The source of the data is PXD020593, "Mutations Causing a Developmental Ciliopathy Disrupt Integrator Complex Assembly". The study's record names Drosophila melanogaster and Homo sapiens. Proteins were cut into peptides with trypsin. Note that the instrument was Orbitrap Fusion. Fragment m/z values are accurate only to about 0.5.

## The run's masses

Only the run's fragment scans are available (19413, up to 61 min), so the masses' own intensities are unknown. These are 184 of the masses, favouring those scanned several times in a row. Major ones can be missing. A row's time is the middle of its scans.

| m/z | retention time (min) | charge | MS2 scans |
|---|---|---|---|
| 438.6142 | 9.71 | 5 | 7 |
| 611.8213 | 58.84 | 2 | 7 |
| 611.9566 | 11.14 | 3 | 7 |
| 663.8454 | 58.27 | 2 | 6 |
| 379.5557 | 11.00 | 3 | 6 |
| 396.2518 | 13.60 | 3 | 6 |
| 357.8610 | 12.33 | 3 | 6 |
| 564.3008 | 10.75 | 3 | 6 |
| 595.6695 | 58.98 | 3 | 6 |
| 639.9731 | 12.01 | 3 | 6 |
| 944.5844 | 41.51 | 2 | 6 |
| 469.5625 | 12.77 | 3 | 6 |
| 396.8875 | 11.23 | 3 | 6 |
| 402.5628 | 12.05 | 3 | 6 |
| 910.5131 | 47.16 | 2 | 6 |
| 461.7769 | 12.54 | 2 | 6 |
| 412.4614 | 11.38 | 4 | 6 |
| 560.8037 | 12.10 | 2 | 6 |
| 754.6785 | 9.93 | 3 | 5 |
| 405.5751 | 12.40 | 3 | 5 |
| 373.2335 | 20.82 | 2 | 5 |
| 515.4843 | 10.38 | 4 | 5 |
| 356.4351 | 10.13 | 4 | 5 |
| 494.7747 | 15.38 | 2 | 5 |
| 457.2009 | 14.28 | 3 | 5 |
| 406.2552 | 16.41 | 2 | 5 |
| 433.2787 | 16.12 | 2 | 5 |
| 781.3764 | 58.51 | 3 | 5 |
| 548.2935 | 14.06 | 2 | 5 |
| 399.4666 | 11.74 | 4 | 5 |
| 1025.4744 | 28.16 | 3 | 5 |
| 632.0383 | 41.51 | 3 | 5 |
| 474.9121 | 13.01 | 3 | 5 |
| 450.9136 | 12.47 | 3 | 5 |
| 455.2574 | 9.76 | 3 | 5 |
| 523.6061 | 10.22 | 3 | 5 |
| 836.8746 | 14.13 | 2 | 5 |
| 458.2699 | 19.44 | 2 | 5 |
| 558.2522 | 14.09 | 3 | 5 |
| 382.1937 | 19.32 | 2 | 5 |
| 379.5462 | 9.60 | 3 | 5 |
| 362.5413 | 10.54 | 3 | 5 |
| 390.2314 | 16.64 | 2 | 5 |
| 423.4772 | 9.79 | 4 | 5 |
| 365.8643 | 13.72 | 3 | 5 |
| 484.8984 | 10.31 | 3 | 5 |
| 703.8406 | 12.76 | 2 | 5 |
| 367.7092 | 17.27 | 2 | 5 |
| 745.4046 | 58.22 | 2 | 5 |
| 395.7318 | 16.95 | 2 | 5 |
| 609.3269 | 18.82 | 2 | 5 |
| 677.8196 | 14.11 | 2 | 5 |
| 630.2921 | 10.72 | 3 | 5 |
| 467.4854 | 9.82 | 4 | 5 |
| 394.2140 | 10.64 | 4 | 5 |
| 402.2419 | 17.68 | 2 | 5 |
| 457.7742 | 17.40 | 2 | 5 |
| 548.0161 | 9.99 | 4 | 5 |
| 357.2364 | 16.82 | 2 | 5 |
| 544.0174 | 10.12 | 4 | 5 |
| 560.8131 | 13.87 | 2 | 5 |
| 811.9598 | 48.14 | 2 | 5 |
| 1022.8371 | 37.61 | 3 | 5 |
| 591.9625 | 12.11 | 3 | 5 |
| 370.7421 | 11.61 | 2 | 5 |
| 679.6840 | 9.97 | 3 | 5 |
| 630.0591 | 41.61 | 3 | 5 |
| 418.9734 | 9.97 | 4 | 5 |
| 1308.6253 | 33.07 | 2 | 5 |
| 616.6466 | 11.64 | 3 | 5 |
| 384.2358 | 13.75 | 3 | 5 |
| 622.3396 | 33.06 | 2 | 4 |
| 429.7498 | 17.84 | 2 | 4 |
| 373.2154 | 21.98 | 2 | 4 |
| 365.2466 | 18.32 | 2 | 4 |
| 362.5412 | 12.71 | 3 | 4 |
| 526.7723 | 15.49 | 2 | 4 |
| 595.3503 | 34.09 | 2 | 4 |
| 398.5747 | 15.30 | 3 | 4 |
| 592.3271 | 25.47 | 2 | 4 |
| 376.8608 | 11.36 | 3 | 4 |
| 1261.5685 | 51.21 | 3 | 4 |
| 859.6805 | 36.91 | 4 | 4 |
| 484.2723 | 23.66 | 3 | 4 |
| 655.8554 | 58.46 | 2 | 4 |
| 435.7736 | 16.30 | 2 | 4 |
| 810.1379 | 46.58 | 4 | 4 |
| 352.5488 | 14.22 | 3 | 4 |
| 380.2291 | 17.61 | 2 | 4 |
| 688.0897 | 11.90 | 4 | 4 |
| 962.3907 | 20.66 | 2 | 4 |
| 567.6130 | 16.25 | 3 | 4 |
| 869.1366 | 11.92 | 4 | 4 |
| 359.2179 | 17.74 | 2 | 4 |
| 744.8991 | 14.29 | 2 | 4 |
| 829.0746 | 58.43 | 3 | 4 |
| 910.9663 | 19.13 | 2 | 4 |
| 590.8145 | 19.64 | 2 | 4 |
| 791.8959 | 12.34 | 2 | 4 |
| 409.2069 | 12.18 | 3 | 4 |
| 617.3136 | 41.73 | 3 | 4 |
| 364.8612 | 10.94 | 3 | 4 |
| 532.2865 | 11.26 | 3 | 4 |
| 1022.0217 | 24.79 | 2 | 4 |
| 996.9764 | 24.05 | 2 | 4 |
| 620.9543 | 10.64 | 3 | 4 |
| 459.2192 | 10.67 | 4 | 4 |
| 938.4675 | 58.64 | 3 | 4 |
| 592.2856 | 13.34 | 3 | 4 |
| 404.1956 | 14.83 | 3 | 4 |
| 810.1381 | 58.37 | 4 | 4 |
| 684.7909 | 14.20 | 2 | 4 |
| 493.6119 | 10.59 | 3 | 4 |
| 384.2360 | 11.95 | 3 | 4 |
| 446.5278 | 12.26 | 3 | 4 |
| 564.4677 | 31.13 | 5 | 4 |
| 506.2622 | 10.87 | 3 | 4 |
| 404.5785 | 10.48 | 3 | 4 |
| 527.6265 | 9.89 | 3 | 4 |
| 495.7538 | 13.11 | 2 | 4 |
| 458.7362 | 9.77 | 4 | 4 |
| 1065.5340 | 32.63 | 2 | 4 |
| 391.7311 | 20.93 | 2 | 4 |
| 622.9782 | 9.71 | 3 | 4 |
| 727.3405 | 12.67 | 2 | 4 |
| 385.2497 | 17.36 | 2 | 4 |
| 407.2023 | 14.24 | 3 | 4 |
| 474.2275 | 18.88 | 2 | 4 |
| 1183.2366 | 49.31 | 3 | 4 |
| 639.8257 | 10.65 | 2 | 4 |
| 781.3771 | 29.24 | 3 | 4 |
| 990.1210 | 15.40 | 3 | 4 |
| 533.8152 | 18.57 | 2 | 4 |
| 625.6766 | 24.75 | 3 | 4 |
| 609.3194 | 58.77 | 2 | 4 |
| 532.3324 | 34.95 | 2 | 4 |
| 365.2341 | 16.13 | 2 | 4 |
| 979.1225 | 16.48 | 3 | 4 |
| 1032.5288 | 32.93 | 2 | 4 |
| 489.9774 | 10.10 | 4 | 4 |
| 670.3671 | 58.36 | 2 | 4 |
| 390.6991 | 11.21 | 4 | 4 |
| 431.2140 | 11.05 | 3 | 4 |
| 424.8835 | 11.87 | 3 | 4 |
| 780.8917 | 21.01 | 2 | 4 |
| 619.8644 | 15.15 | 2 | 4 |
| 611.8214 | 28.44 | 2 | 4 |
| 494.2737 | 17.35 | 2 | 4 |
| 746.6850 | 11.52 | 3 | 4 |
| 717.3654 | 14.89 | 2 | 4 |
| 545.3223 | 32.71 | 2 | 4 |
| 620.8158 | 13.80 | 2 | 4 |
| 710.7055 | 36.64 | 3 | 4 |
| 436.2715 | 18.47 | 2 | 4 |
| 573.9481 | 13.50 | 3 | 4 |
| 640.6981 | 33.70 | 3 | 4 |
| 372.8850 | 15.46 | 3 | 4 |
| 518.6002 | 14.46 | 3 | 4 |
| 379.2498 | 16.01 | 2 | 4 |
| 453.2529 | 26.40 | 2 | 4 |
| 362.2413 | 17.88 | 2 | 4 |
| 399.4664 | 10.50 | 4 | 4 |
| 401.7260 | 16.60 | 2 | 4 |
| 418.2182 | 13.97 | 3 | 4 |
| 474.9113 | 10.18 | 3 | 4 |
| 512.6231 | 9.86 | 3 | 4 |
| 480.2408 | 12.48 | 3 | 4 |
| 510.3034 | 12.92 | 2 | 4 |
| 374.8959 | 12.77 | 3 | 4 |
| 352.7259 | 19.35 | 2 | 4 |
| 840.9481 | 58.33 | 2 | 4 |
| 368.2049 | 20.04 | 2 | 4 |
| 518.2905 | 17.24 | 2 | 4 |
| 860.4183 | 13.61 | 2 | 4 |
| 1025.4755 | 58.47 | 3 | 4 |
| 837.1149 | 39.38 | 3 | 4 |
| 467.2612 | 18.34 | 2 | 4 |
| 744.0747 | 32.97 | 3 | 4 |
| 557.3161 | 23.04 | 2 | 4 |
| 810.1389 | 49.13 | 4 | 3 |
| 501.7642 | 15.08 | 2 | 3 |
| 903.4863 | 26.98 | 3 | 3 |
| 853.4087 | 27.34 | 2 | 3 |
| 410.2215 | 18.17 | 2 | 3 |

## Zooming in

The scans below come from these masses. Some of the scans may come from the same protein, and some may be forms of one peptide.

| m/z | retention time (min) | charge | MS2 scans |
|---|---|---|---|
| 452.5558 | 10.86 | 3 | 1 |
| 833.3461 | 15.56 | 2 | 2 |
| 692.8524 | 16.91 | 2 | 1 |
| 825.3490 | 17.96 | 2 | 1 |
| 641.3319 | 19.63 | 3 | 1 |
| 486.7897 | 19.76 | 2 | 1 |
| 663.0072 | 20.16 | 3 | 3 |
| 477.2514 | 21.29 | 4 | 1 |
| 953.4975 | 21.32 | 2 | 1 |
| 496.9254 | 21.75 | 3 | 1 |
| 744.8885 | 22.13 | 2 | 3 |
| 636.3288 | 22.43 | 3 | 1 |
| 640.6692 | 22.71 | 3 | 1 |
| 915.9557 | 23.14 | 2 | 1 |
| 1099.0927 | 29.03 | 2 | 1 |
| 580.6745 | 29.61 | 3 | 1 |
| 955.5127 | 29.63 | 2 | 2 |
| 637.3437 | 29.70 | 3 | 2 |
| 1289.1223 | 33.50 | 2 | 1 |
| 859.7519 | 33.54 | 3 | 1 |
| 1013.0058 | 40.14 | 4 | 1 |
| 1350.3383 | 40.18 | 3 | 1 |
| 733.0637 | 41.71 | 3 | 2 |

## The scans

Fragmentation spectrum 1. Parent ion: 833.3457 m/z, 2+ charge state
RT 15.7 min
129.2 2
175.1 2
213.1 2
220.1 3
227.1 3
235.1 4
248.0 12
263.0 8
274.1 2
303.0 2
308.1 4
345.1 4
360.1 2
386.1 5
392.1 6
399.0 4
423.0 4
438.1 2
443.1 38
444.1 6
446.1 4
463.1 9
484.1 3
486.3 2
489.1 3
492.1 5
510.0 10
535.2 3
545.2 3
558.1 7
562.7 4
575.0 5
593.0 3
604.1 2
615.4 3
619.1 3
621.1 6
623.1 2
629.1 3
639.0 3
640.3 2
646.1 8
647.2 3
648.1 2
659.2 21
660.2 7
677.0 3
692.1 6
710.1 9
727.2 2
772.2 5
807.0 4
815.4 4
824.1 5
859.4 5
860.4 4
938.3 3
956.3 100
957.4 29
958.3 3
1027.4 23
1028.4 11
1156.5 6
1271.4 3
ID: SC(cam)M(ox)DEAPSITDGPGGR
How sure: 99%
Labelled peaks: y1 (175.1), y4 (386.1), y5 (443.1), y6 (558.1), y7 (659.2), y8 (772.2), y9 (859.4), y10 (956.3), y11 (1027.4), y12 (1156.5), b2 (248.0), b4 (510.0), b5 (639.0), b6 (710.1), y10-H2O (938.3), b4-H2O (492.1), b5-H2O (621.1), b6-H2O (692.1), a2 (220.1), y5 iso1 (444.1), y7 iso1 (660.2), y10 iso1 (957.4), y11 iso1 (1028.4)

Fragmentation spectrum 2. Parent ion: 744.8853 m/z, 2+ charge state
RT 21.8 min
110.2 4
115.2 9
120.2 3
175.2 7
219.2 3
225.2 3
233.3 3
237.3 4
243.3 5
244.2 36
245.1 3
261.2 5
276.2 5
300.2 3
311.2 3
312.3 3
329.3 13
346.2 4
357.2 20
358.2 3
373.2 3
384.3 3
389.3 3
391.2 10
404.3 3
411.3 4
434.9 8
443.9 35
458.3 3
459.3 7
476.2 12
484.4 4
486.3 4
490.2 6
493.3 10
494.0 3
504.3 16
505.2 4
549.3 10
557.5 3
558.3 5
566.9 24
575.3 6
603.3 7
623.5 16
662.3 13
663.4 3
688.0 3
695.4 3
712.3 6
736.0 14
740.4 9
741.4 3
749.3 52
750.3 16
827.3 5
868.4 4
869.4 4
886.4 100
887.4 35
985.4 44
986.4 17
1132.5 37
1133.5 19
ID: GGEIFVHSLC(cam)ITR
How sure: 99%
Labelled peaks: y1 (175.2), y2 (276.2), y3 (389.3), y4 (549.3), y5 (662.3), y6 (749.3), y7 (886.4), y7^2+ (443.9), y8 (985.4), y8^2+ (493.3), y9 (1132.5), y9^2+ (566.9), y10^2+ (623.5), y11^2+ (688.0), b2 (115.2), b3 (244.2), b4 (357.2), b5 (504.3), b6 (603.3), b7 (740.4), b8 (827.3), y7-H2O (868.4), y7-NH3 (869.4), y7-H2O^2+ (434.9), b5-H2O (486.3), a4 (329.3), a5 (476.2), a6 (575.3), a7 (712.3), prec-H2O^2+ (736.0), imm H (110.2), imm F (120.2), b4 iso1 (358.2), b5 iso1 (505.2), y5 iso1 (663.4), b7 iso1 (741.4), y6 iso1 (750.3), y7 iso1 (887.4), y8 iso1 (986.4), y9 iso1 (1133.5)

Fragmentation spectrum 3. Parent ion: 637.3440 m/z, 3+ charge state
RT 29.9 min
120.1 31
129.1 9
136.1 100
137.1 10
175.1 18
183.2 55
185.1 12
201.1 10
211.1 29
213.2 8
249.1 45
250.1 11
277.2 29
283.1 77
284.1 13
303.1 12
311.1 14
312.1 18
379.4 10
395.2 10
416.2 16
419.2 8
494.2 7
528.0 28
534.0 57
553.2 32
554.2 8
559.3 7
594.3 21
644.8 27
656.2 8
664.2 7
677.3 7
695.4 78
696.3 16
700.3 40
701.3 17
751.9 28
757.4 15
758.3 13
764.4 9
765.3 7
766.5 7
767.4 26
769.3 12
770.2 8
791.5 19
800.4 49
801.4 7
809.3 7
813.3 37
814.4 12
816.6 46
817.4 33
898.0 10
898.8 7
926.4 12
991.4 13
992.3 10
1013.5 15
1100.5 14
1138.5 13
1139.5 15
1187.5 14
ID: YFPLTTSSSILFHLQR
How sure: 99%
Labelled peaks: y1 (175.1), y2 (303.1), y3 (416.2), y4 (553.2), y4^2+ (277.2), y5 (700.3), y6 (813.3), y7 (926.4), y8 (1013.5), y9 (1100.5), y10 (1187.5), y11^2+ (644.8), y12^2+ (695.4), y13^2+ (751.9), y14^2+ (800.4), y14^3+ (534.0), b2 (311.1), y14-H2O^2+ (791.5), a2 (283.1), y10^2+ or a5 (594.3), imm F (120.1), imm Y (136.1), y4 iso1 (554.2), y5 iso1 (701.3), y6 iso1 (814.4)

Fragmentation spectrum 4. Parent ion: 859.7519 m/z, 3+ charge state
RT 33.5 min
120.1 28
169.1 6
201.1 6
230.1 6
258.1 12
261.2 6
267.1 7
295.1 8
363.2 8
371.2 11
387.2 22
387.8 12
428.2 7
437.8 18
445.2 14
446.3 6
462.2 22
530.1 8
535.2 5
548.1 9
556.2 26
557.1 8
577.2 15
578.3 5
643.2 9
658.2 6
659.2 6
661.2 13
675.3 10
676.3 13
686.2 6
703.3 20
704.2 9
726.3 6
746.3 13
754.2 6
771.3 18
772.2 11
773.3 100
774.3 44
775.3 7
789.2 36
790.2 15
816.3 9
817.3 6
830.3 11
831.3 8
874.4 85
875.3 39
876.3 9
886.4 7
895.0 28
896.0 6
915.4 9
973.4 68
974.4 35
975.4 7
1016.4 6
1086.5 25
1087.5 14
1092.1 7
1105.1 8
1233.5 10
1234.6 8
ID: GC(cam)GSADLQPC(cam)LGQFLVTPVDVTSR
How sure: 99%
Labelled peaks: y3 (363.2), y4 (462.2), y5 (577.2), y6 (676.3), y7 (773.3), y7^2+ (387.2), y8 (874.4), y8^2+ (437.8), y9 (973.4), y10 (1086.5), y11 (1233.5), y16^2+ (895.0), b6 (548.1), b7 (661.2), b8 (789.2), b14^2+ (746.3), y4-NH3 (445.2), y6-H2O (658.2), y6-NH3 (659.2), b6-H2O (530.1), b7-H2O (643.2), b8-H2O (771.3), imm F (120.1), y5 iso1 (578.3), y7 iso1 (774.3), b8 iso1 (790.2), y8 iso1 (875.3), y9 iso1 (974.4), y10 iso1 (1087.5), y11 iso1 (1234.6)

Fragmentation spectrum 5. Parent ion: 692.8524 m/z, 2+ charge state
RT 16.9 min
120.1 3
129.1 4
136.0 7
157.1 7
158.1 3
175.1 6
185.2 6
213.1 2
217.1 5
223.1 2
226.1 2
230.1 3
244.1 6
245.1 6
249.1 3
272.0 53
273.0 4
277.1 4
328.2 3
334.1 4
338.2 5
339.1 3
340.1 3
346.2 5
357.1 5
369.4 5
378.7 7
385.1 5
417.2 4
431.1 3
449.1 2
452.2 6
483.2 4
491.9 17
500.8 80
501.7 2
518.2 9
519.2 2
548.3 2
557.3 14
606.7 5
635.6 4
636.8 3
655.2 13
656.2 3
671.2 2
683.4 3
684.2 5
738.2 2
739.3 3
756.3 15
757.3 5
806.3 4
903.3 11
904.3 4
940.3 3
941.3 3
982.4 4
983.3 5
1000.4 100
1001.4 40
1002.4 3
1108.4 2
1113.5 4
ID: GDVLPFTHTNGAR
How sure: 99%
Labelled peaks: y1 (175.1), y4 (417.2), y5 (518.2), y6 (655.2), y7 (756.3), y8 (903.3), y8^2+ (452.2), y9 (1000.4), y9^2+ (500.8), y10 (1113.5), y10^2+ (557.3), b3 (272.0), b4 (385.1), y1-H2O (157.1), y7-NH3 (739.3), y9-H2O (982.4), y9-NH3 (983.3), y9-H2O^2+ (491.9), a3 (244.1), a4 (357.1), imm F (120.1), y5 iso1 (519.2), y6 iso1 (656.2), y7 iso1 (757.3), y8 iso1 (904.3), y9 iso1 (1001.4)

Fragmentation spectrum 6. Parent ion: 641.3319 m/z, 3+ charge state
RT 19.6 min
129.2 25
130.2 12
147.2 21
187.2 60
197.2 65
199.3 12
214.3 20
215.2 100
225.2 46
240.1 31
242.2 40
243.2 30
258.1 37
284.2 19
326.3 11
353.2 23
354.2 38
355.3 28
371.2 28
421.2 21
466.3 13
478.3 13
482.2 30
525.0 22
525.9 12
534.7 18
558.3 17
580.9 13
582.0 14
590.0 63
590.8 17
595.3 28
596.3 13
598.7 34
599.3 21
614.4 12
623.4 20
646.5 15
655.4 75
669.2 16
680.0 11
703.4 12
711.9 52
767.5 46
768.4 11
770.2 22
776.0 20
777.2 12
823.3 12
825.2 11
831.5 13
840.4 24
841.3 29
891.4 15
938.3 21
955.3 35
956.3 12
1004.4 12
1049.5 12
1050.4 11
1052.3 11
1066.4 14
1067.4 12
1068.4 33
ID: ELEQLIQLNATTM(ox)HHK
How sure: 99%
Labelled peaks: y2 (284.2), y5 (669.2), y6 (770.2), y7 (841.3), y8 (955.3), y8^2+ (478.3), y9 (1068.4), y9^2+ (534.7), y10^2+ (598.7), y11^2+ (655.4), y12^2+ (711.9), y13^2+ (776.0), y14^2+ (840.4), y7-H2O (823.3), y8-NH3 (938.3), y14-H2O^2+ (831.5), b5-H2O (595.3), y3 or y7^2+ (421.2), b5-H2O iso1 (596.3), y8 iso1 (956.3)

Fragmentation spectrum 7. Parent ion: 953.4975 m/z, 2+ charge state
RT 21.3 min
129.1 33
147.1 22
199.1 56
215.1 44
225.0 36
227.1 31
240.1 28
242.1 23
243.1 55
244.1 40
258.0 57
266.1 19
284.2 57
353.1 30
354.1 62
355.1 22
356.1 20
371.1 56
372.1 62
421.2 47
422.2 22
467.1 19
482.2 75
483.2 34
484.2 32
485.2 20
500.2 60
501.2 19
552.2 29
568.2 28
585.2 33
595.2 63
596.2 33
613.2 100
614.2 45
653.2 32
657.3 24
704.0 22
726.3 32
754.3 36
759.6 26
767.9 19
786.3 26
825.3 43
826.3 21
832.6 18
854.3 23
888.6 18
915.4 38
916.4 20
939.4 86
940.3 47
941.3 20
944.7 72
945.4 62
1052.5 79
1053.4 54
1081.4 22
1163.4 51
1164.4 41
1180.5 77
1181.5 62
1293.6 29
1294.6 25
Relative to scan 6, the neutral mass is about 15.99 Da lighter. Recurring here: scan 6's y2. Shifted by that mass: that scan's y5 to 653.2, y6 to 754.3, y7 to 825.3, y8 to 939.4, y9 to 1052.5.
ID: ELEQLIQLNATTMHHK
How sure: 99%
Labelled peaks: y1 (147.1), y2 (284.2), y3 (421.2), y4 (552.2), y5 (653.2), y6 (754.3), y7 (825.3), y8 (939.4), y9 (1052.5), y10 (1180.5), y11 (1293.6), y12^2+ (704.0), y13^2+ (767.9), y14^2+ (832.6), b2 (243.1), b3 (372.1), b4 (500.2), b5 (613.2), b6 (726.3), b7 (854.3), b9 (1081.4), y1-H2O (129.1), y2-H2O (266.1), b2-H2O (225.0), b3-H2O (354.1), b4-H2O (482.2), b5-H2O (595.2), a2 (215.1), a5 (585.2), prec-H2O^2+ (944.7), b4 iso1 (501.2), b5-H2O iso1 (596.2), b5 iso1 (614.2), y7 iso1 (826.3), y8 iso1 (940.3), y9 iso1 (1053.4), y10 iso1 (1181.5), y11 iso1 (1294.6)

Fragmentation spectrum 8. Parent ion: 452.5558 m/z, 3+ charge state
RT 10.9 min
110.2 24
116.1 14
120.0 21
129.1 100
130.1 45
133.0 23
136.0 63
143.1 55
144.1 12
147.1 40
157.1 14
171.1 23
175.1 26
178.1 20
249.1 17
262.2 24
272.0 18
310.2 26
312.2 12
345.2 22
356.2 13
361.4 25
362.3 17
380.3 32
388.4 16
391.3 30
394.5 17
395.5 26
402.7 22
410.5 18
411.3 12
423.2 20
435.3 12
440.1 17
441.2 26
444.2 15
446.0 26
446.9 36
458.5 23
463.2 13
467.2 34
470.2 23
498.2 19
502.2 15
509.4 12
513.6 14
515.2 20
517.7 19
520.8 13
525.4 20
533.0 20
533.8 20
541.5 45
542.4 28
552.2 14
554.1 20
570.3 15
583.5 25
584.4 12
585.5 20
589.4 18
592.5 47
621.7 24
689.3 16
ID: C(cam)QQHIHELYK
How sure: 99%
Labelled peaks: y1 (147.1), y2 (310.2), y3 (423.2), y4 (552.2), y5 (689.3), y5^2+ (345.2), y7^2+ (470.2), b4 (554.1), b6^2+ (402.7), b7^2+ (467.2), y1-H2O (129.1), a1 (133.0), prec-H2O^3+ (446.9), imm H (110.2), imm Y (136.0)

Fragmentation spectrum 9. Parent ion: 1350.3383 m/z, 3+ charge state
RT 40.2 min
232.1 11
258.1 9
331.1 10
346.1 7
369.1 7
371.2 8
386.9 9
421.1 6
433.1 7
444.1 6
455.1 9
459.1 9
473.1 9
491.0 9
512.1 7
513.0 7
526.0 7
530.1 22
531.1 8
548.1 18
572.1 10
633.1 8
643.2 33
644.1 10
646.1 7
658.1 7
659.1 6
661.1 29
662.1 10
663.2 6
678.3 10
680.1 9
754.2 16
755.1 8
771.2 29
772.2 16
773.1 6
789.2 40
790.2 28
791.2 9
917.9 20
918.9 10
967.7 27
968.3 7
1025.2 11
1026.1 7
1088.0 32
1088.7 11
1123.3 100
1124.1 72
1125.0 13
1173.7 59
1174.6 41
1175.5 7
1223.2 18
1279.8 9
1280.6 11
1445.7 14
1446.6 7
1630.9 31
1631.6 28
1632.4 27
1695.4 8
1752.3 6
Against scan 4, the neutral mass is about 1471.76 Da heavier. Recurring here: scan 4's b6, b7 and b8. Moved by the same mass, divided by the ion's charge: that scan's y7^2+ to 1123.3 (y20^2+ here), y8^2+ to 1173.7 (y21^2+ here), y16^2+ to 1630.9 (y29^2+ here).
ID: GC(cam)GSADLQPC(cam)LGQFLVTPVDVTSRPSSC(cam)LINFLLNGR
How sure: 90%
Labelled peaks: y2 (232.1), y3 (346.1), y4 (459.1), y5 (572.1), y16^2+ (917.9), y17^2+ (967.7), y18^2+ (1025.2), y20^2+ (1123.3), y21^2+ (1173.7), y22^2+ (1223.2), y23^2+ (1279.8), y26^2+ (1445.7), y29^2+ (1630.9), y29^3+ (1088.0), b5 (433.1), b6 (548.1), b7 (661.1), b7^2+ (331.1), b8 (789.2), b24^2+ (1280.6), b6-H2O (530.1), b7-H2O (643.2), b8-H2O (771.2), a7 (633.1), b6-H2O iso1 (531.1), b7-H2O iso1 (644.1), b7 iso1 (662.1)

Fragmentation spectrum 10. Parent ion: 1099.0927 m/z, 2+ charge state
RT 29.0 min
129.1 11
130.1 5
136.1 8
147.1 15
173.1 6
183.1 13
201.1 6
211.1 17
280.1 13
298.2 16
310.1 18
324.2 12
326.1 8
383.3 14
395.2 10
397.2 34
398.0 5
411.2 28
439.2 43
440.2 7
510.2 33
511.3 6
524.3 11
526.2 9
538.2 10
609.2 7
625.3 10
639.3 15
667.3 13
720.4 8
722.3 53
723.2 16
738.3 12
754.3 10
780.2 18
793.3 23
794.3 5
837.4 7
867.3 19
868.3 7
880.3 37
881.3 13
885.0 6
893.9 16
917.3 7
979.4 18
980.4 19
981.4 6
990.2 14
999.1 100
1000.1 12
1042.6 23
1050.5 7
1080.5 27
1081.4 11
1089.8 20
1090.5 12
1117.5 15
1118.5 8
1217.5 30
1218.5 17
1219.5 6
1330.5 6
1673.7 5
ID: ISPLLDVEIHTVSAPDISYK
How sure: 99%
Labelled peaks: y1 (147.1), y2 (310.1), y3 (397.2), y4 (510.2), y5 (625.3), y6 (722.3), y7 (793.3), y8 (880.3), y9 (979.4), y10 (1080.5), y11 (1217.5), y11^2+ (609.2), y12 (1330.5), y14^2+ (780.2), y15 (1673.7), y15^2+ (837.4), y16^2+ (893.9), y18^2+ (999.1), y19^2+ (1042.6), b2 (201.1), b3 (298.2), b4 (411.2), b5 (524.3), b6 (639.3), b7 (738.3), b8 (867.3), b9 (980.4), b10 (1117.5), y16-H2O^2+ (885.0), b2-H2O (183.1), b3-H2O (280.1), b7-H2O (720.4), a2 (173.1), a4 (383.3), imm Y (136.1), y3 iso1 (398.0), y4 iso1 (511.3), y6 iso1 (723.2), y7 iso1 (794.3), b8 iso1 (868.3), y8 iso1 (881.3), b9 iso1 (981.4), y10 iso1 (1081.4), b10 iso1 (1118.5)

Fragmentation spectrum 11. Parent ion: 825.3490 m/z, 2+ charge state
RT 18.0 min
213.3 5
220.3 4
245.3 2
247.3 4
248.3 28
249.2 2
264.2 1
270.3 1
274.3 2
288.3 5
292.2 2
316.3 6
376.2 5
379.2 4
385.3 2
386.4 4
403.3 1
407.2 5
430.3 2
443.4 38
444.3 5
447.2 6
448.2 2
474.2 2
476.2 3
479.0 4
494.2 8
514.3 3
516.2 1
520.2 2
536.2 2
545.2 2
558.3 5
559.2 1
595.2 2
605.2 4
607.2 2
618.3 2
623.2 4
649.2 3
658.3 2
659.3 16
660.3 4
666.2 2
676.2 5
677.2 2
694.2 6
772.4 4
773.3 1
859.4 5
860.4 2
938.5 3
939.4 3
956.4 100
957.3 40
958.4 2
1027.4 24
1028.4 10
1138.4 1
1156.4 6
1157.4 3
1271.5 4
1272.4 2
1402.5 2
Against scan 1, this peptide measures about 15.99 Da lighter. Shared peaks include that scan's y5, y6, y7, y8, y9, y10, y11 and y12. Shifted by that mass: that scan's b4 to 494.2, b5 to 623.2, b6 to 694.2.
ID: SC(cam)MDEAPSITDGPGGR
How sure: 99%
Labelled peaks: y4 (386.4), y5 (443.4), y6 (558.3), y7 (659.3), y8 (772.4), y9 (859.4), y10 (956.4), y10^2+ (479.0), y11 (1027.4), y11^2+ (514.3), y12 (1156.4), y13 (1271.5), b2 (248.3), b3 (379.2), b4 (494.2), b5 (623.2), b6 (694.2), y10-H2O (938.5), b4-H2O (476.2), b5-H2O (605.2), b6-H2O (676.2), y5 iso1 (444.3), y6 iso1 (559.2), y7 iso1 (660.3), b6-H2O iso1 (677.2), y10 iso1 (957.3), y11 iso1 (1028.4), y12 iso1 (1157.4), y13 iso1 (1272.4)

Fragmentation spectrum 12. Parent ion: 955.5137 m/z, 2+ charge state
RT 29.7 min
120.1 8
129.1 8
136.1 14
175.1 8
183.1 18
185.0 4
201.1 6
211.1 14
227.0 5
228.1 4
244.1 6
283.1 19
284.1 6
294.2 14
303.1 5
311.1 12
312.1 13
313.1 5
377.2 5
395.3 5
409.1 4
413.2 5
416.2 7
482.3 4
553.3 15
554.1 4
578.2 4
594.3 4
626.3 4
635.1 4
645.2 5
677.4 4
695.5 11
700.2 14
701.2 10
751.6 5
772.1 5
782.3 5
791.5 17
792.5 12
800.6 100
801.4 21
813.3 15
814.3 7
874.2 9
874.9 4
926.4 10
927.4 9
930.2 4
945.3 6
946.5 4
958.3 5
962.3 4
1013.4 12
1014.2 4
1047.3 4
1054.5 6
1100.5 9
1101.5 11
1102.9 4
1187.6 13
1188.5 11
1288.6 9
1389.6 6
Same neutral mass as scan 3, in a different charge state and at about the same time. Shared peaks include that scan's y5, y6, y7, y8, y9, y10, y12^2+ and y14^2+.
ID: YFPLTTSSSILFHLQR
How sure: 99%
Labelled peaks: y1 (175.1), y2 (303.1), y3 (416.2), y4 (553.3), y5 (700.2), y6 (813.3), y7 (926.4), y8 (1013.4), y9 (1100.5), y10 (1187.6), y11 (1288.6), y12 (1389.6), y12^2+ (695.5), y14^2+ (800.6), y15^2+ (874.2), b2 (311.1), y14-H2O^2+ (791.5), a2 (283.1), a7 (782.3), imm F (120.1), y4 iso1 (554.1), y6 iso1 (814.3), y8 iso1 (1014.2), y10 iso1 (1188.5)

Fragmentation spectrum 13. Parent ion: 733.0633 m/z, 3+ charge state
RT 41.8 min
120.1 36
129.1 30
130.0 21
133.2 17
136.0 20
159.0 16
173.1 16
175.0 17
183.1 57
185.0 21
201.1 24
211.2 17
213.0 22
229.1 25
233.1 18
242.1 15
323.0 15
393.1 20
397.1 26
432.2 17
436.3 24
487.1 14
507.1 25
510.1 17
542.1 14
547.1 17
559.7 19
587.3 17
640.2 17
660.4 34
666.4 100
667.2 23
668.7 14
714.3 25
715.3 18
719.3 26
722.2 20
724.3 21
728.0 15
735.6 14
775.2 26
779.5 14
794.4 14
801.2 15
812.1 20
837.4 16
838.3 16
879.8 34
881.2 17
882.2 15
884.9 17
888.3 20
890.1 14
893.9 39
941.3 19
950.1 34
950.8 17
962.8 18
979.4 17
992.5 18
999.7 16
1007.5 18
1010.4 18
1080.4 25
The same neutral mass as scan 10, in a different charge state, but 13 min later. Recurring here: scan 10's b2, y3, y4, y6, y9, y10, y15^2+ and y16^2+.
ID: ISPLLDVEIHTVSAPDISYK
How sure: 99%
Labelled peaks: y3 (397.1), y4 (510.1), y6 (722.2), y9 (979.4), y10 (1080.4), y15^2+ (837.4), y16^2+ (893.9), y17^2+ (950.1), b2 (201.1), b2-H2O (183.1), b4-H2O (393.1), a2 (173.1), y12^2+ or y18^3+ (666.4), imm Y (136.0)

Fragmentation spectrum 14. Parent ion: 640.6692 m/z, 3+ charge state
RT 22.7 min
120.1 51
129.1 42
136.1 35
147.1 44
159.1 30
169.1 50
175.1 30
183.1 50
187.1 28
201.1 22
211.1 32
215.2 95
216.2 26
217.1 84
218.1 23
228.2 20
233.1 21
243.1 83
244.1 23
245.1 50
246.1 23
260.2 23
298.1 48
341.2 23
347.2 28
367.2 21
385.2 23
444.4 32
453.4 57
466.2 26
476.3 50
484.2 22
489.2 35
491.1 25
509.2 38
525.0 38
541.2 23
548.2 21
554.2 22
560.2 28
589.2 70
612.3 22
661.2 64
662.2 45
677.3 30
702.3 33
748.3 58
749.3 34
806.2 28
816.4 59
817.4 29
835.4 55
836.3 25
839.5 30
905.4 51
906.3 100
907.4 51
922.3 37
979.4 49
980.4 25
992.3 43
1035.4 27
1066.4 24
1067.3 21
ID: LEPISSVGASGSSSSNSLLK
How sure: 99%
Labelled peaks: y1 (147.1), y2 (260.2), y3^2+ (187.1), y6 (661.2), y7 (748.3), y8 (835.4), y9 (922.3), y10 (979.4), y11 (1066.4), y18^2+ (839.5), b2 (243.1), y1-H2O (129.1), y12-H2O^2+ (560.2), a2 (215.2), y7 iso1 (749.3), y8 iso1 (836.3), y10 iso1 (980.4), y11 iso1 (1067.3)

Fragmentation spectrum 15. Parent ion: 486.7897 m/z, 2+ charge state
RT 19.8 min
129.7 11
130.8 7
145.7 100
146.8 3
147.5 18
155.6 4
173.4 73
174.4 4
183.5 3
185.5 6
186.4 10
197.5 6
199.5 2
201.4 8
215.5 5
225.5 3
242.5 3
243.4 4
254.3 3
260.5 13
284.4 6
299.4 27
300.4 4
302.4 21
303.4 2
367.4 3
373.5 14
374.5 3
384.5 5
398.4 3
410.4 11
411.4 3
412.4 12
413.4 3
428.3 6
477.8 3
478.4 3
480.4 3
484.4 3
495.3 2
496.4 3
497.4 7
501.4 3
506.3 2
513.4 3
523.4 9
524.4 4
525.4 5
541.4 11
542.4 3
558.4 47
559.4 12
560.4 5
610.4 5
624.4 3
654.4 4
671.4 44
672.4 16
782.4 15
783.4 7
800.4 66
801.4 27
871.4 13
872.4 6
ID: TAELGQLIK
How sure: 99%
Labelled peaks: y1 (147.5), y2 (260.5), y3 (373.5), y4 (501.4), y5 (558.4), y6 (671.4), y7 (800.4), b2 (173.4), b3 (302.4), y2-NH3 (243.4), y4-NH3 (484.4), b3-H2O (284.4), y3 iso1 (374.5), y5 iso1 (559.4), y6 iso1 (672.4), y7 iso1 (801.4)

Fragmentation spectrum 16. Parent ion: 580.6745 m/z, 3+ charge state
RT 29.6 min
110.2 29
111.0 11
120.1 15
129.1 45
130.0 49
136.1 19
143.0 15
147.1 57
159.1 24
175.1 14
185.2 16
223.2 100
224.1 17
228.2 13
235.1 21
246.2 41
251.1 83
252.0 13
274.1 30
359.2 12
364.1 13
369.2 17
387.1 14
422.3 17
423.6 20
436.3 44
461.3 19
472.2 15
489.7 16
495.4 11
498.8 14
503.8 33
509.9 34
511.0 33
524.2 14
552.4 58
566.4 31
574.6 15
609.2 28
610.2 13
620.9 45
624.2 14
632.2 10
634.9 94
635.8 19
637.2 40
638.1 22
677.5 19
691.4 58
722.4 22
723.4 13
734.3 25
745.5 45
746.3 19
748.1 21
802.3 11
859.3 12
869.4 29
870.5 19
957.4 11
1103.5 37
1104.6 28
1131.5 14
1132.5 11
ID: HISWLPHFLHLLVK
How sure: 99%
Labelled peaks: y1 (147.1), y2 (246.2), y3 (359.2), y4 (472.2), y6 (722.4), y7 (869.4), y8^2+ (503.8), y9 (1103.5), y9^2+ (552.4), y12^2+ (745.5), y13^2+ (802.3), b2 (251.1), b4 (524.2), b5 (637.2), b6 (734.3), b7^2+ (436.3), b8^2+ (509.9), b9 (1131.5), b9^2+ (566.4), b10^2+ (634.9), b10^3+ (423.6), b11^2+ (691.4), b11^3+ (461.3), b12^2+ (748.1), y1-H2O (129.1), a2 (223.2), prec-H2O^3+ (574.6), imm F (120.1), imm W (159.1), b5 iso1 (638.1), y6 iso1 (723.4), y7 iso1 (870.5), y9 iso1 (1104.6), b9 iso1 (1132.5)

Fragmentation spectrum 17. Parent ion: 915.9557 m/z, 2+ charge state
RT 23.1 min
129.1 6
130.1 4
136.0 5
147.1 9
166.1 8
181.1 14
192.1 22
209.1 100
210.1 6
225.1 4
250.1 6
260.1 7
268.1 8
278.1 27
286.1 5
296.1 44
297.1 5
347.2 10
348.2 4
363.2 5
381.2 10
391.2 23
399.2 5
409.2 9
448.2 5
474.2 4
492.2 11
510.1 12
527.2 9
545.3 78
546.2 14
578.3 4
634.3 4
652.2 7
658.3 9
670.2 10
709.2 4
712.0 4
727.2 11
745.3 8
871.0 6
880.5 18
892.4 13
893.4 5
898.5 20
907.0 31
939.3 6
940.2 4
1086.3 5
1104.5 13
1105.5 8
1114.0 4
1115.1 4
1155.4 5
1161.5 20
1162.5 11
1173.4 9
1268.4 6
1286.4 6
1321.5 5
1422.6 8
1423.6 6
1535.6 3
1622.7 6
ID: AHSITC(cam)GPDFSLPTSIK
How sure: 99%
Labelled peaks: y1 (147.1), y2 (260.1), y3 (347.2), y4 (448.2), y5 (545.3), y6 (658.3), y7 (745.3), y8 (892.4), y10 (1104.5), y11 (1161.5), y12 (1321.5), y13 (1422.6), y13^2+ (712.0), y14 (1535.6), y15 (1622.7), y16^2+ (880.5), b2 (209.1), b3 (296.1), b4 (409.2), b5 (510.1), b6 (670.2), b7 (727.2), b9 (939.3), b10 (1086.3), b11 (1173.4), b12 (1286.4), y1-H2O (129.1), y5-H2O (527.2), b3-H2O (278.1), b4-H2O (391.2), b5-H2O (492.2), b6-H2O (652.2), b7-H2O (709.2), b11-H2O (1155.4), b12-H2O (1268.4), a2 (181.1), a3 (268.1), a4 (381.2), prec-H2O^2+ (907.0), y5 iso1 (546.2), y8 iso1 (893.4), b9 iso1 (940.2), y10 iso1 (1105.5), y11 iso1 (1162.5), y13 iso1 (1423.6)

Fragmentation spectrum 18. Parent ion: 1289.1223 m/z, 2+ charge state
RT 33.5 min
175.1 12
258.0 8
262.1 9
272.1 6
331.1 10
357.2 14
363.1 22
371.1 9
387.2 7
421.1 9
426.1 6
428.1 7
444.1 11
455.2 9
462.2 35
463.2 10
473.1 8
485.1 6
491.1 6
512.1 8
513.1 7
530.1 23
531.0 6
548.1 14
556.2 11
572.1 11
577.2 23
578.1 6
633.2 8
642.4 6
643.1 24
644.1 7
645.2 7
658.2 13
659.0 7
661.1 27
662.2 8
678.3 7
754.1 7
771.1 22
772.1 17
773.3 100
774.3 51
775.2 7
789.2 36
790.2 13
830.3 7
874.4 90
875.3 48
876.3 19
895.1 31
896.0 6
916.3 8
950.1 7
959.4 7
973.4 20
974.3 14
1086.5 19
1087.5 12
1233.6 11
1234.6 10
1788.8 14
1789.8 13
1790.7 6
The same neutral mass as scan 4, in a different charge state and at about the same time. Recurring here: scan 4's y4, y5, y7, y8, y9, y10, y11 and y16^2+.
ID: GC(cam)GSADLQPC(cam)LGQFLVTPVDVTSR
How sure: 99%
Labelled peaks: y1 (175.1), y2 (262.1), y3 (363.1), y4 (462.2), y5 (577.2), y7 (773.3), y8 (874.4), y9 (973.4), y10 (1086.5), y11 (1233.6), y16 (1788.8), y16^2+ (895.1), y17^2+ (959.4), b6 (548.1), b7 (661.1), b8 (789.2), y4-H2O (444.1), y6-H2O (658.2), b3-NH3 (258.0), b6-H2O (530.1), b7-H2O (643.1), b8-H2O (771.1), a7 (633.2), y4 iso1 (463.2), y5 iso1 (578.1), b7 iso1 (662.2), y7 iso1 (774.3), b8 iso1 (790.2), y8 iso1 (875.3), y9 iso1 (974.3), y10 iso1 (1087.5), y11 iso1 (1234.6), y16 iso1 (1789.8)

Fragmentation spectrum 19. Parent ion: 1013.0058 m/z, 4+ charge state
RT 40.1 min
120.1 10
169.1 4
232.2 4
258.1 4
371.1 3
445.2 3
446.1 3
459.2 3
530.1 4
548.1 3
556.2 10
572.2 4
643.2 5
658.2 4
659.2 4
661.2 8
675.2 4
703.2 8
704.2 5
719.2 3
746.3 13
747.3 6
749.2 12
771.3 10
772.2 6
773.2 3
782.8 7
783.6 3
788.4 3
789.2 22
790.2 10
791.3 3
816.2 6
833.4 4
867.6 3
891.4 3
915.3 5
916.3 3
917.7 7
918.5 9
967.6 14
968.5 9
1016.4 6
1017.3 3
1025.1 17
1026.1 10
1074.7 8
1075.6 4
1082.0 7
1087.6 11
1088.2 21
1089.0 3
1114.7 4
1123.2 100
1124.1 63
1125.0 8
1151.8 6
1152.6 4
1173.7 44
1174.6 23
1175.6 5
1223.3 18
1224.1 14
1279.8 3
Same neutral mass as scan 9, in a different charge state and at about the same time. Recurring here: scan 9's y5, y17^2+, y18^2+, y20^2+, y21^2+, y22^2+, y23^2+ and y29^3+.
ID: GC(cam)GSADLQPC(cam)LGQFLVTPVDVTSRPSSC(cam)LINFLLNGR
How sure: 99%
Labelled peaks: y2 (232.2), y4 (459.2), y5 (572.2), y7 (833.4), y15^2+ (867.6), y17^2+ (967.6), y18^2+ (1025.1), y19^2+ (1074.7), y20^2+ (1123.2), y20^3+ (749.2), y21^2+ (1173.7), y22^2+ (1223.3), y23^2+ (1279.8), y29^3+ (1087.6), b6 (548.1), b7 (661.2), b8 (789.2), b7-H2O (643.2), b8-H2O (771.3), b14^2+ or y13^2+ (746.3), imm F (120.1), b8-H2O iso1 (772.2), b8 iso1 (790.2)

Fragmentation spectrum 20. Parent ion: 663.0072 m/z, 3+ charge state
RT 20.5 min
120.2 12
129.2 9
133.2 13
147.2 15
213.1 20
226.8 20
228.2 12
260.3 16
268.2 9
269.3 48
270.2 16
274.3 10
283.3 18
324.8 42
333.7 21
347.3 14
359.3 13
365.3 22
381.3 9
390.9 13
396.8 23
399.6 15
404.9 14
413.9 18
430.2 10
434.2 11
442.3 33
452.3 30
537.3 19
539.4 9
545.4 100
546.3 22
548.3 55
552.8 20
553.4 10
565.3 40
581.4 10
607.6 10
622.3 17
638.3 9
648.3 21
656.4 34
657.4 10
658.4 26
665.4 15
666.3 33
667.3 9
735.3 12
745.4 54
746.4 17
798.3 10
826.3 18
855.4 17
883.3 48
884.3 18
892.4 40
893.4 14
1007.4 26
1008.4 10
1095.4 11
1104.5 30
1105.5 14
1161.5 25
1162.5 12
Compared with scan 17, the neutral mass is about 156.10 Da heavier. Shared peaks include scan 17's y5, y6, y7, y8, y10 and y11. Shifted by that mass: scan 17's b2 to 365.3 (b3 here), b3 to 452.3 (b4 here), b4 to 565.3 (b5 here), b5 to 666.3 (b6 here), b6 to 826.3 (b7 here).
ID: RAHSITC(cam)GPDFSLPTSIK
How sure: 99%
Labelled peaks: y5 (545.4), y6 (658.4), y7 (745.4), y8 (892.4), y9 (1007.4), y10 (1104.5), y10^2+ (552.8), y11 (1161.5), y11^2+ (581.4), b2 (228.2), b3 (365.3), b4 (452.3), b4^2+ (226.8), b5 (565.3), b5^2+ (283.3), b6 (666.3), b6^2+ (333.7), b7 (826.3), b7^2+ (413.9), b8 (883.3), b8^2+ (442.3), b10 (1095.4), b10^2+ (548.3), b12^2+ (665.4), y4-H2O (430.2), b4-H2O (434.2), b6-H2O (648.3), b10-H2O^2+ (539.4), b12-H2O^2+ (656.4), a6 (638.3), a7 (798.3), a8 or b16-H2O^2+ (855.4), y5 iso1 (546.3), b6 iso1 (667.3), y7 iso1 (746.4), b8 iso1 (884.3), y8 iso1 (893.4), y9 iso1 (1008.4), y10 iso1 (1105.5), y11 iso1 (1162.5)

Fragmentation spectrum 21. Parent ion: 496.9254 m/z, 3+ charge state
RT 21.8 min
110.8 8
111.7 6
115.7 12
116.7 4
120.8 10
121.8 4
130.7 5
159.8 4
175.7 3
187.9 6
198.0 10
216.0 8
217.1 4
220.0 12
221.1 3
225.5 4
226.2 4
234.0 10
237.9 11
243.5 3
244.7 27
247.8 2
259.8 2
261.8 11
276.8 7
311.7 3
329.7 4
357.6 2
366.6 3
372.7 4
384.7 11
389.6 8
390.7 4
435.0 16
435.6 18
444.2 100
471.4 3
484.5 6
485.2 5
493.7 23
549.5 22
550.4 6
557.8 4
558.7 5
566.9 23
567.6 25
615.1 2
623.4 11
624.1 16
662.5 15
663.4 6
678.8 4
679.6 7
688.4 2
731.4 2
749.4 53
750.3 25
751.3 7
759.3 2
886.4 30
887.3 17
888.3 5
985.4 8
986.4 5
Same neutral mass as scan 2, in a different charge state and at about the same time. Shared peaks include scan 2's y4, y5, y6, y7, y8^2+, y9^2+ and y10^2+.
ID: GGEIFVHSLC(cam)ITR
How sure: 99%
Labelled peaks: y4 (549.5), y5 (662.5), y6 (749.4), y7 (886.4), y8^2+ (493.7), y9^2+ (566.9), y10^2+ (623.4), y7-H2O^2+ (435.0), b3-H2O (226.2), y4 iso1 (550.4), y5 iso1 (663.4), y6 iso1 (750.3), y7 iso1 (887.3)

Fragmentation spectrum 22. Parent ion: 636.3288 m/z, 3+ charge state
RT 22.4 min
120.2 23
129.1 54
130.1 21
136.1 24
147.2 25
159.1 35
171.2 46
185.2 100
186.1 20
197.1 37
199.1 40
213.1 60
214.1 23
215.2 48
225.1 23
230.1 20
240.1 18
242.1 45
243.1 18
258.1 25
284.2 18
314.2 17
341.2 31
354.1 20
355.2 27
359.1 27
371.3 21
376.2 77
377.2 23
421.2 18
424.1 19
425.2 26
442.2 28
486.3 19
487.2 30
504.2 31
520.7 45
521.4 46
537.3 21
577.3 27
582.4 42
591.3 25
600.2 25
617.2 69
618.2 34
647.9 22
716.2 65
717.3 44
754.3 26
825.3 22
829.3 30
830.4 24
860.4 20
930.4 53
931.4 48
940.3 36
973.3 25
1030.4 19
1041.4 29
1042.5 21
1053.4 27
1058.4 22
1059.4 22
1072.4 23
Against scan 7, this peptide measures about 0.98 Da heavier. Recurring here: that scan's y1, y2, y3, y6 and y7.
ID: ELEQLIQLN(deam)ATTMHHK
How sure: 98%
Labelled peaks: y1 (147.2), y2 (284.2), y3 (421.2), y6 (754.3), y7 (825.3), y8 (940.3), y9 (1053.4), y10^2+ (591.3), y11^2+ (647.9), b10^2+ (577.3), y1-H2O (129.1), b2-H2O (225.1), b3-H2O (354.1), a2 (215.2)

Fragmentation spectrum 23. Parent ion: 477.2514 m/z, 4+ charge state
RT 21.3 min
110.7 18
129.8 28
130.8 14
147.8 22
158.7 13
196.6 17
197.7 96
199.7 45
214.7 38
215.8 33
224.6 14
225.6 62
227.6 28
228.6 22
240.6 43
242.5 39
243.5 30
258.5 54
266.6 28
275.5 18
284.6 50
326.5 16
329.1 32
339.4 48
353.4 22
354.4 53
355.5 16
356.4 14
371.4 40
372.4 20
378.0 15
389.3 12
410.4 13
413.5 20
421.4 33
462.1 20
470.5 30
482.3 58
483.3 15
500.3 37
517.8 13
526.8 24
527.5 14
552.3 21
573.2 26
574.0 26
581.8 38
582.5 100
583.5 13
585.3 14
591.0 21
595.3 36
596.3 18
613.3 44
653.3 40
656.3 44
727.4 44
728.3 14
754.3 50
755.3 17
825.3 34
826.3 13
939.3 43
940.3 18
Same neutral mass as scan 7, in a different charge state and at about the same time. The peaks in common include scan 7's b4, b5, y3, y4, y5, y6, y7 and y8.
ID: ELEQLIQLNATTMHHK
How sure: 99%
Labelled peaks: y3 (421.4), y4 (552.3), y5 (653.3), y6 (754.3), y7 (825.3), y7^2+ (413.5), y8 (939.3), y8^2+ (470.5), y9^2+ (526.8), y10^2+ (591.0), b4 (500.3), b5 (613.3), a5 (585.3), y6 iso1 (755.3), y7 iso1 (826.3), y8 iso1 (940.3)

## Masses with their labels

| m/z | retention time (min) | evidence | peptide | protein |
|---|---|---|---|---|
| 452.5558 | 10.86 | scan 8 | C(cam)QQHIHELYK | Asun |
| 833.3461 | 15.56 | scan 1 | SC(cam)M(ox)DEAPSITDGPGGR | Asun |
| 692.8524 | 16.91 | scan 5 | GDVLPFTHTNGAR | Asun |
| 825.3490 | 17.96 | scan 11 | SC(cam)MDEAPSITDGPGGR | Asun |
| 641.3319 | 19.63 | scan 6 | ELEQLIQLNATTM(ox)HHK | Asun |
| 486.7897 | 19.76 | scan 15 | TAELGQLIK | Asun |
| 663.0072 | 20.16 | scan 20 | RAHSITC(cam)GPDFSLPTSIK | Asun |
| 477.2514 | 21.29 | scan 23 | ELEQLIQLNATTMHHK | Asun |
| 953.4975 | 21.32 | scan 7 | ELEQLIQLNATTMHHK | Asun |
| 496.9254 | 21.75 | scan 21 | GGEIFVHSLC(cam)ITR | Asun |
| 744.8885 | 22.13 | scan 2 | GGEIFVHSLC(cam)ITR | Asun |
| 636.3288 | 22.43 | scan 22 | ELEQLIQLN(deam)ATTMHHK | Asun |
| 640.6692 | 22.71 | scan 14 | LEPISSVGASGSSSSNSLLK | Asun |
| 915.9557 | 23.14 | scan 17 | AHSITC(cam)GPDFSLPTSIK | Asun |
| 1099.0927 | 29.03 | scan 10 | ISPLLDVEIHTVSAPDISYK | Asun |
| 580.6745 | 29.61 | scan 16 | HISWLPHFLHLLVK | Asun |
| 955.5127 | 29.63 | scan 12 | YFPLTTSSSILFHLQR | Asun |
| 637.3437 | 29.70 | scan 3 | YFPLTTSSSILFHLQR | Asun |
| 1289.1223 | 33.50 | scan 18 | GC(cam)GSADLQPC(cam)LGQFLVTPVDVTSR | Asun |
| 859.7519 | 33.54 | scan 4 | GC(cam)GSADLQPC(cam)LGQFLVTPVDVTSR | Asun |
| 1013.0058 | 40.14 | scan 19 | GC(cam)GSADLQPC(cam)LGQFLVTPVDVTSRPSSC(cam)LINFLLNGR | Asun |
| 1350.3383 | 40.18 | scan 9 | GC(cam)GSADLQPC(cam)LGQFLVTPVDVTSRPSSC(cam)LINFLLNGR | Asun |
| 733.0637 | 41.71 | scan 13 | ISPLLDVEIHTVSAPDISYK | Asun |

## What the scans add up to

- Scans 1, 2, 3, 4, 5, 6, 7, 8, 9, 10, 11, 12, 13, 14, 15, 16, 17, 18, 19, 20, 21, 22 and 23: 14 peptides of Protein asunder (Asun, Q9VEX5). These scans cover residues 238-257, 299-316, 333-369, 392-420, 426-434, 458-487, 498-507, 512-524, 540-555 and 595-614 of its 689 residues.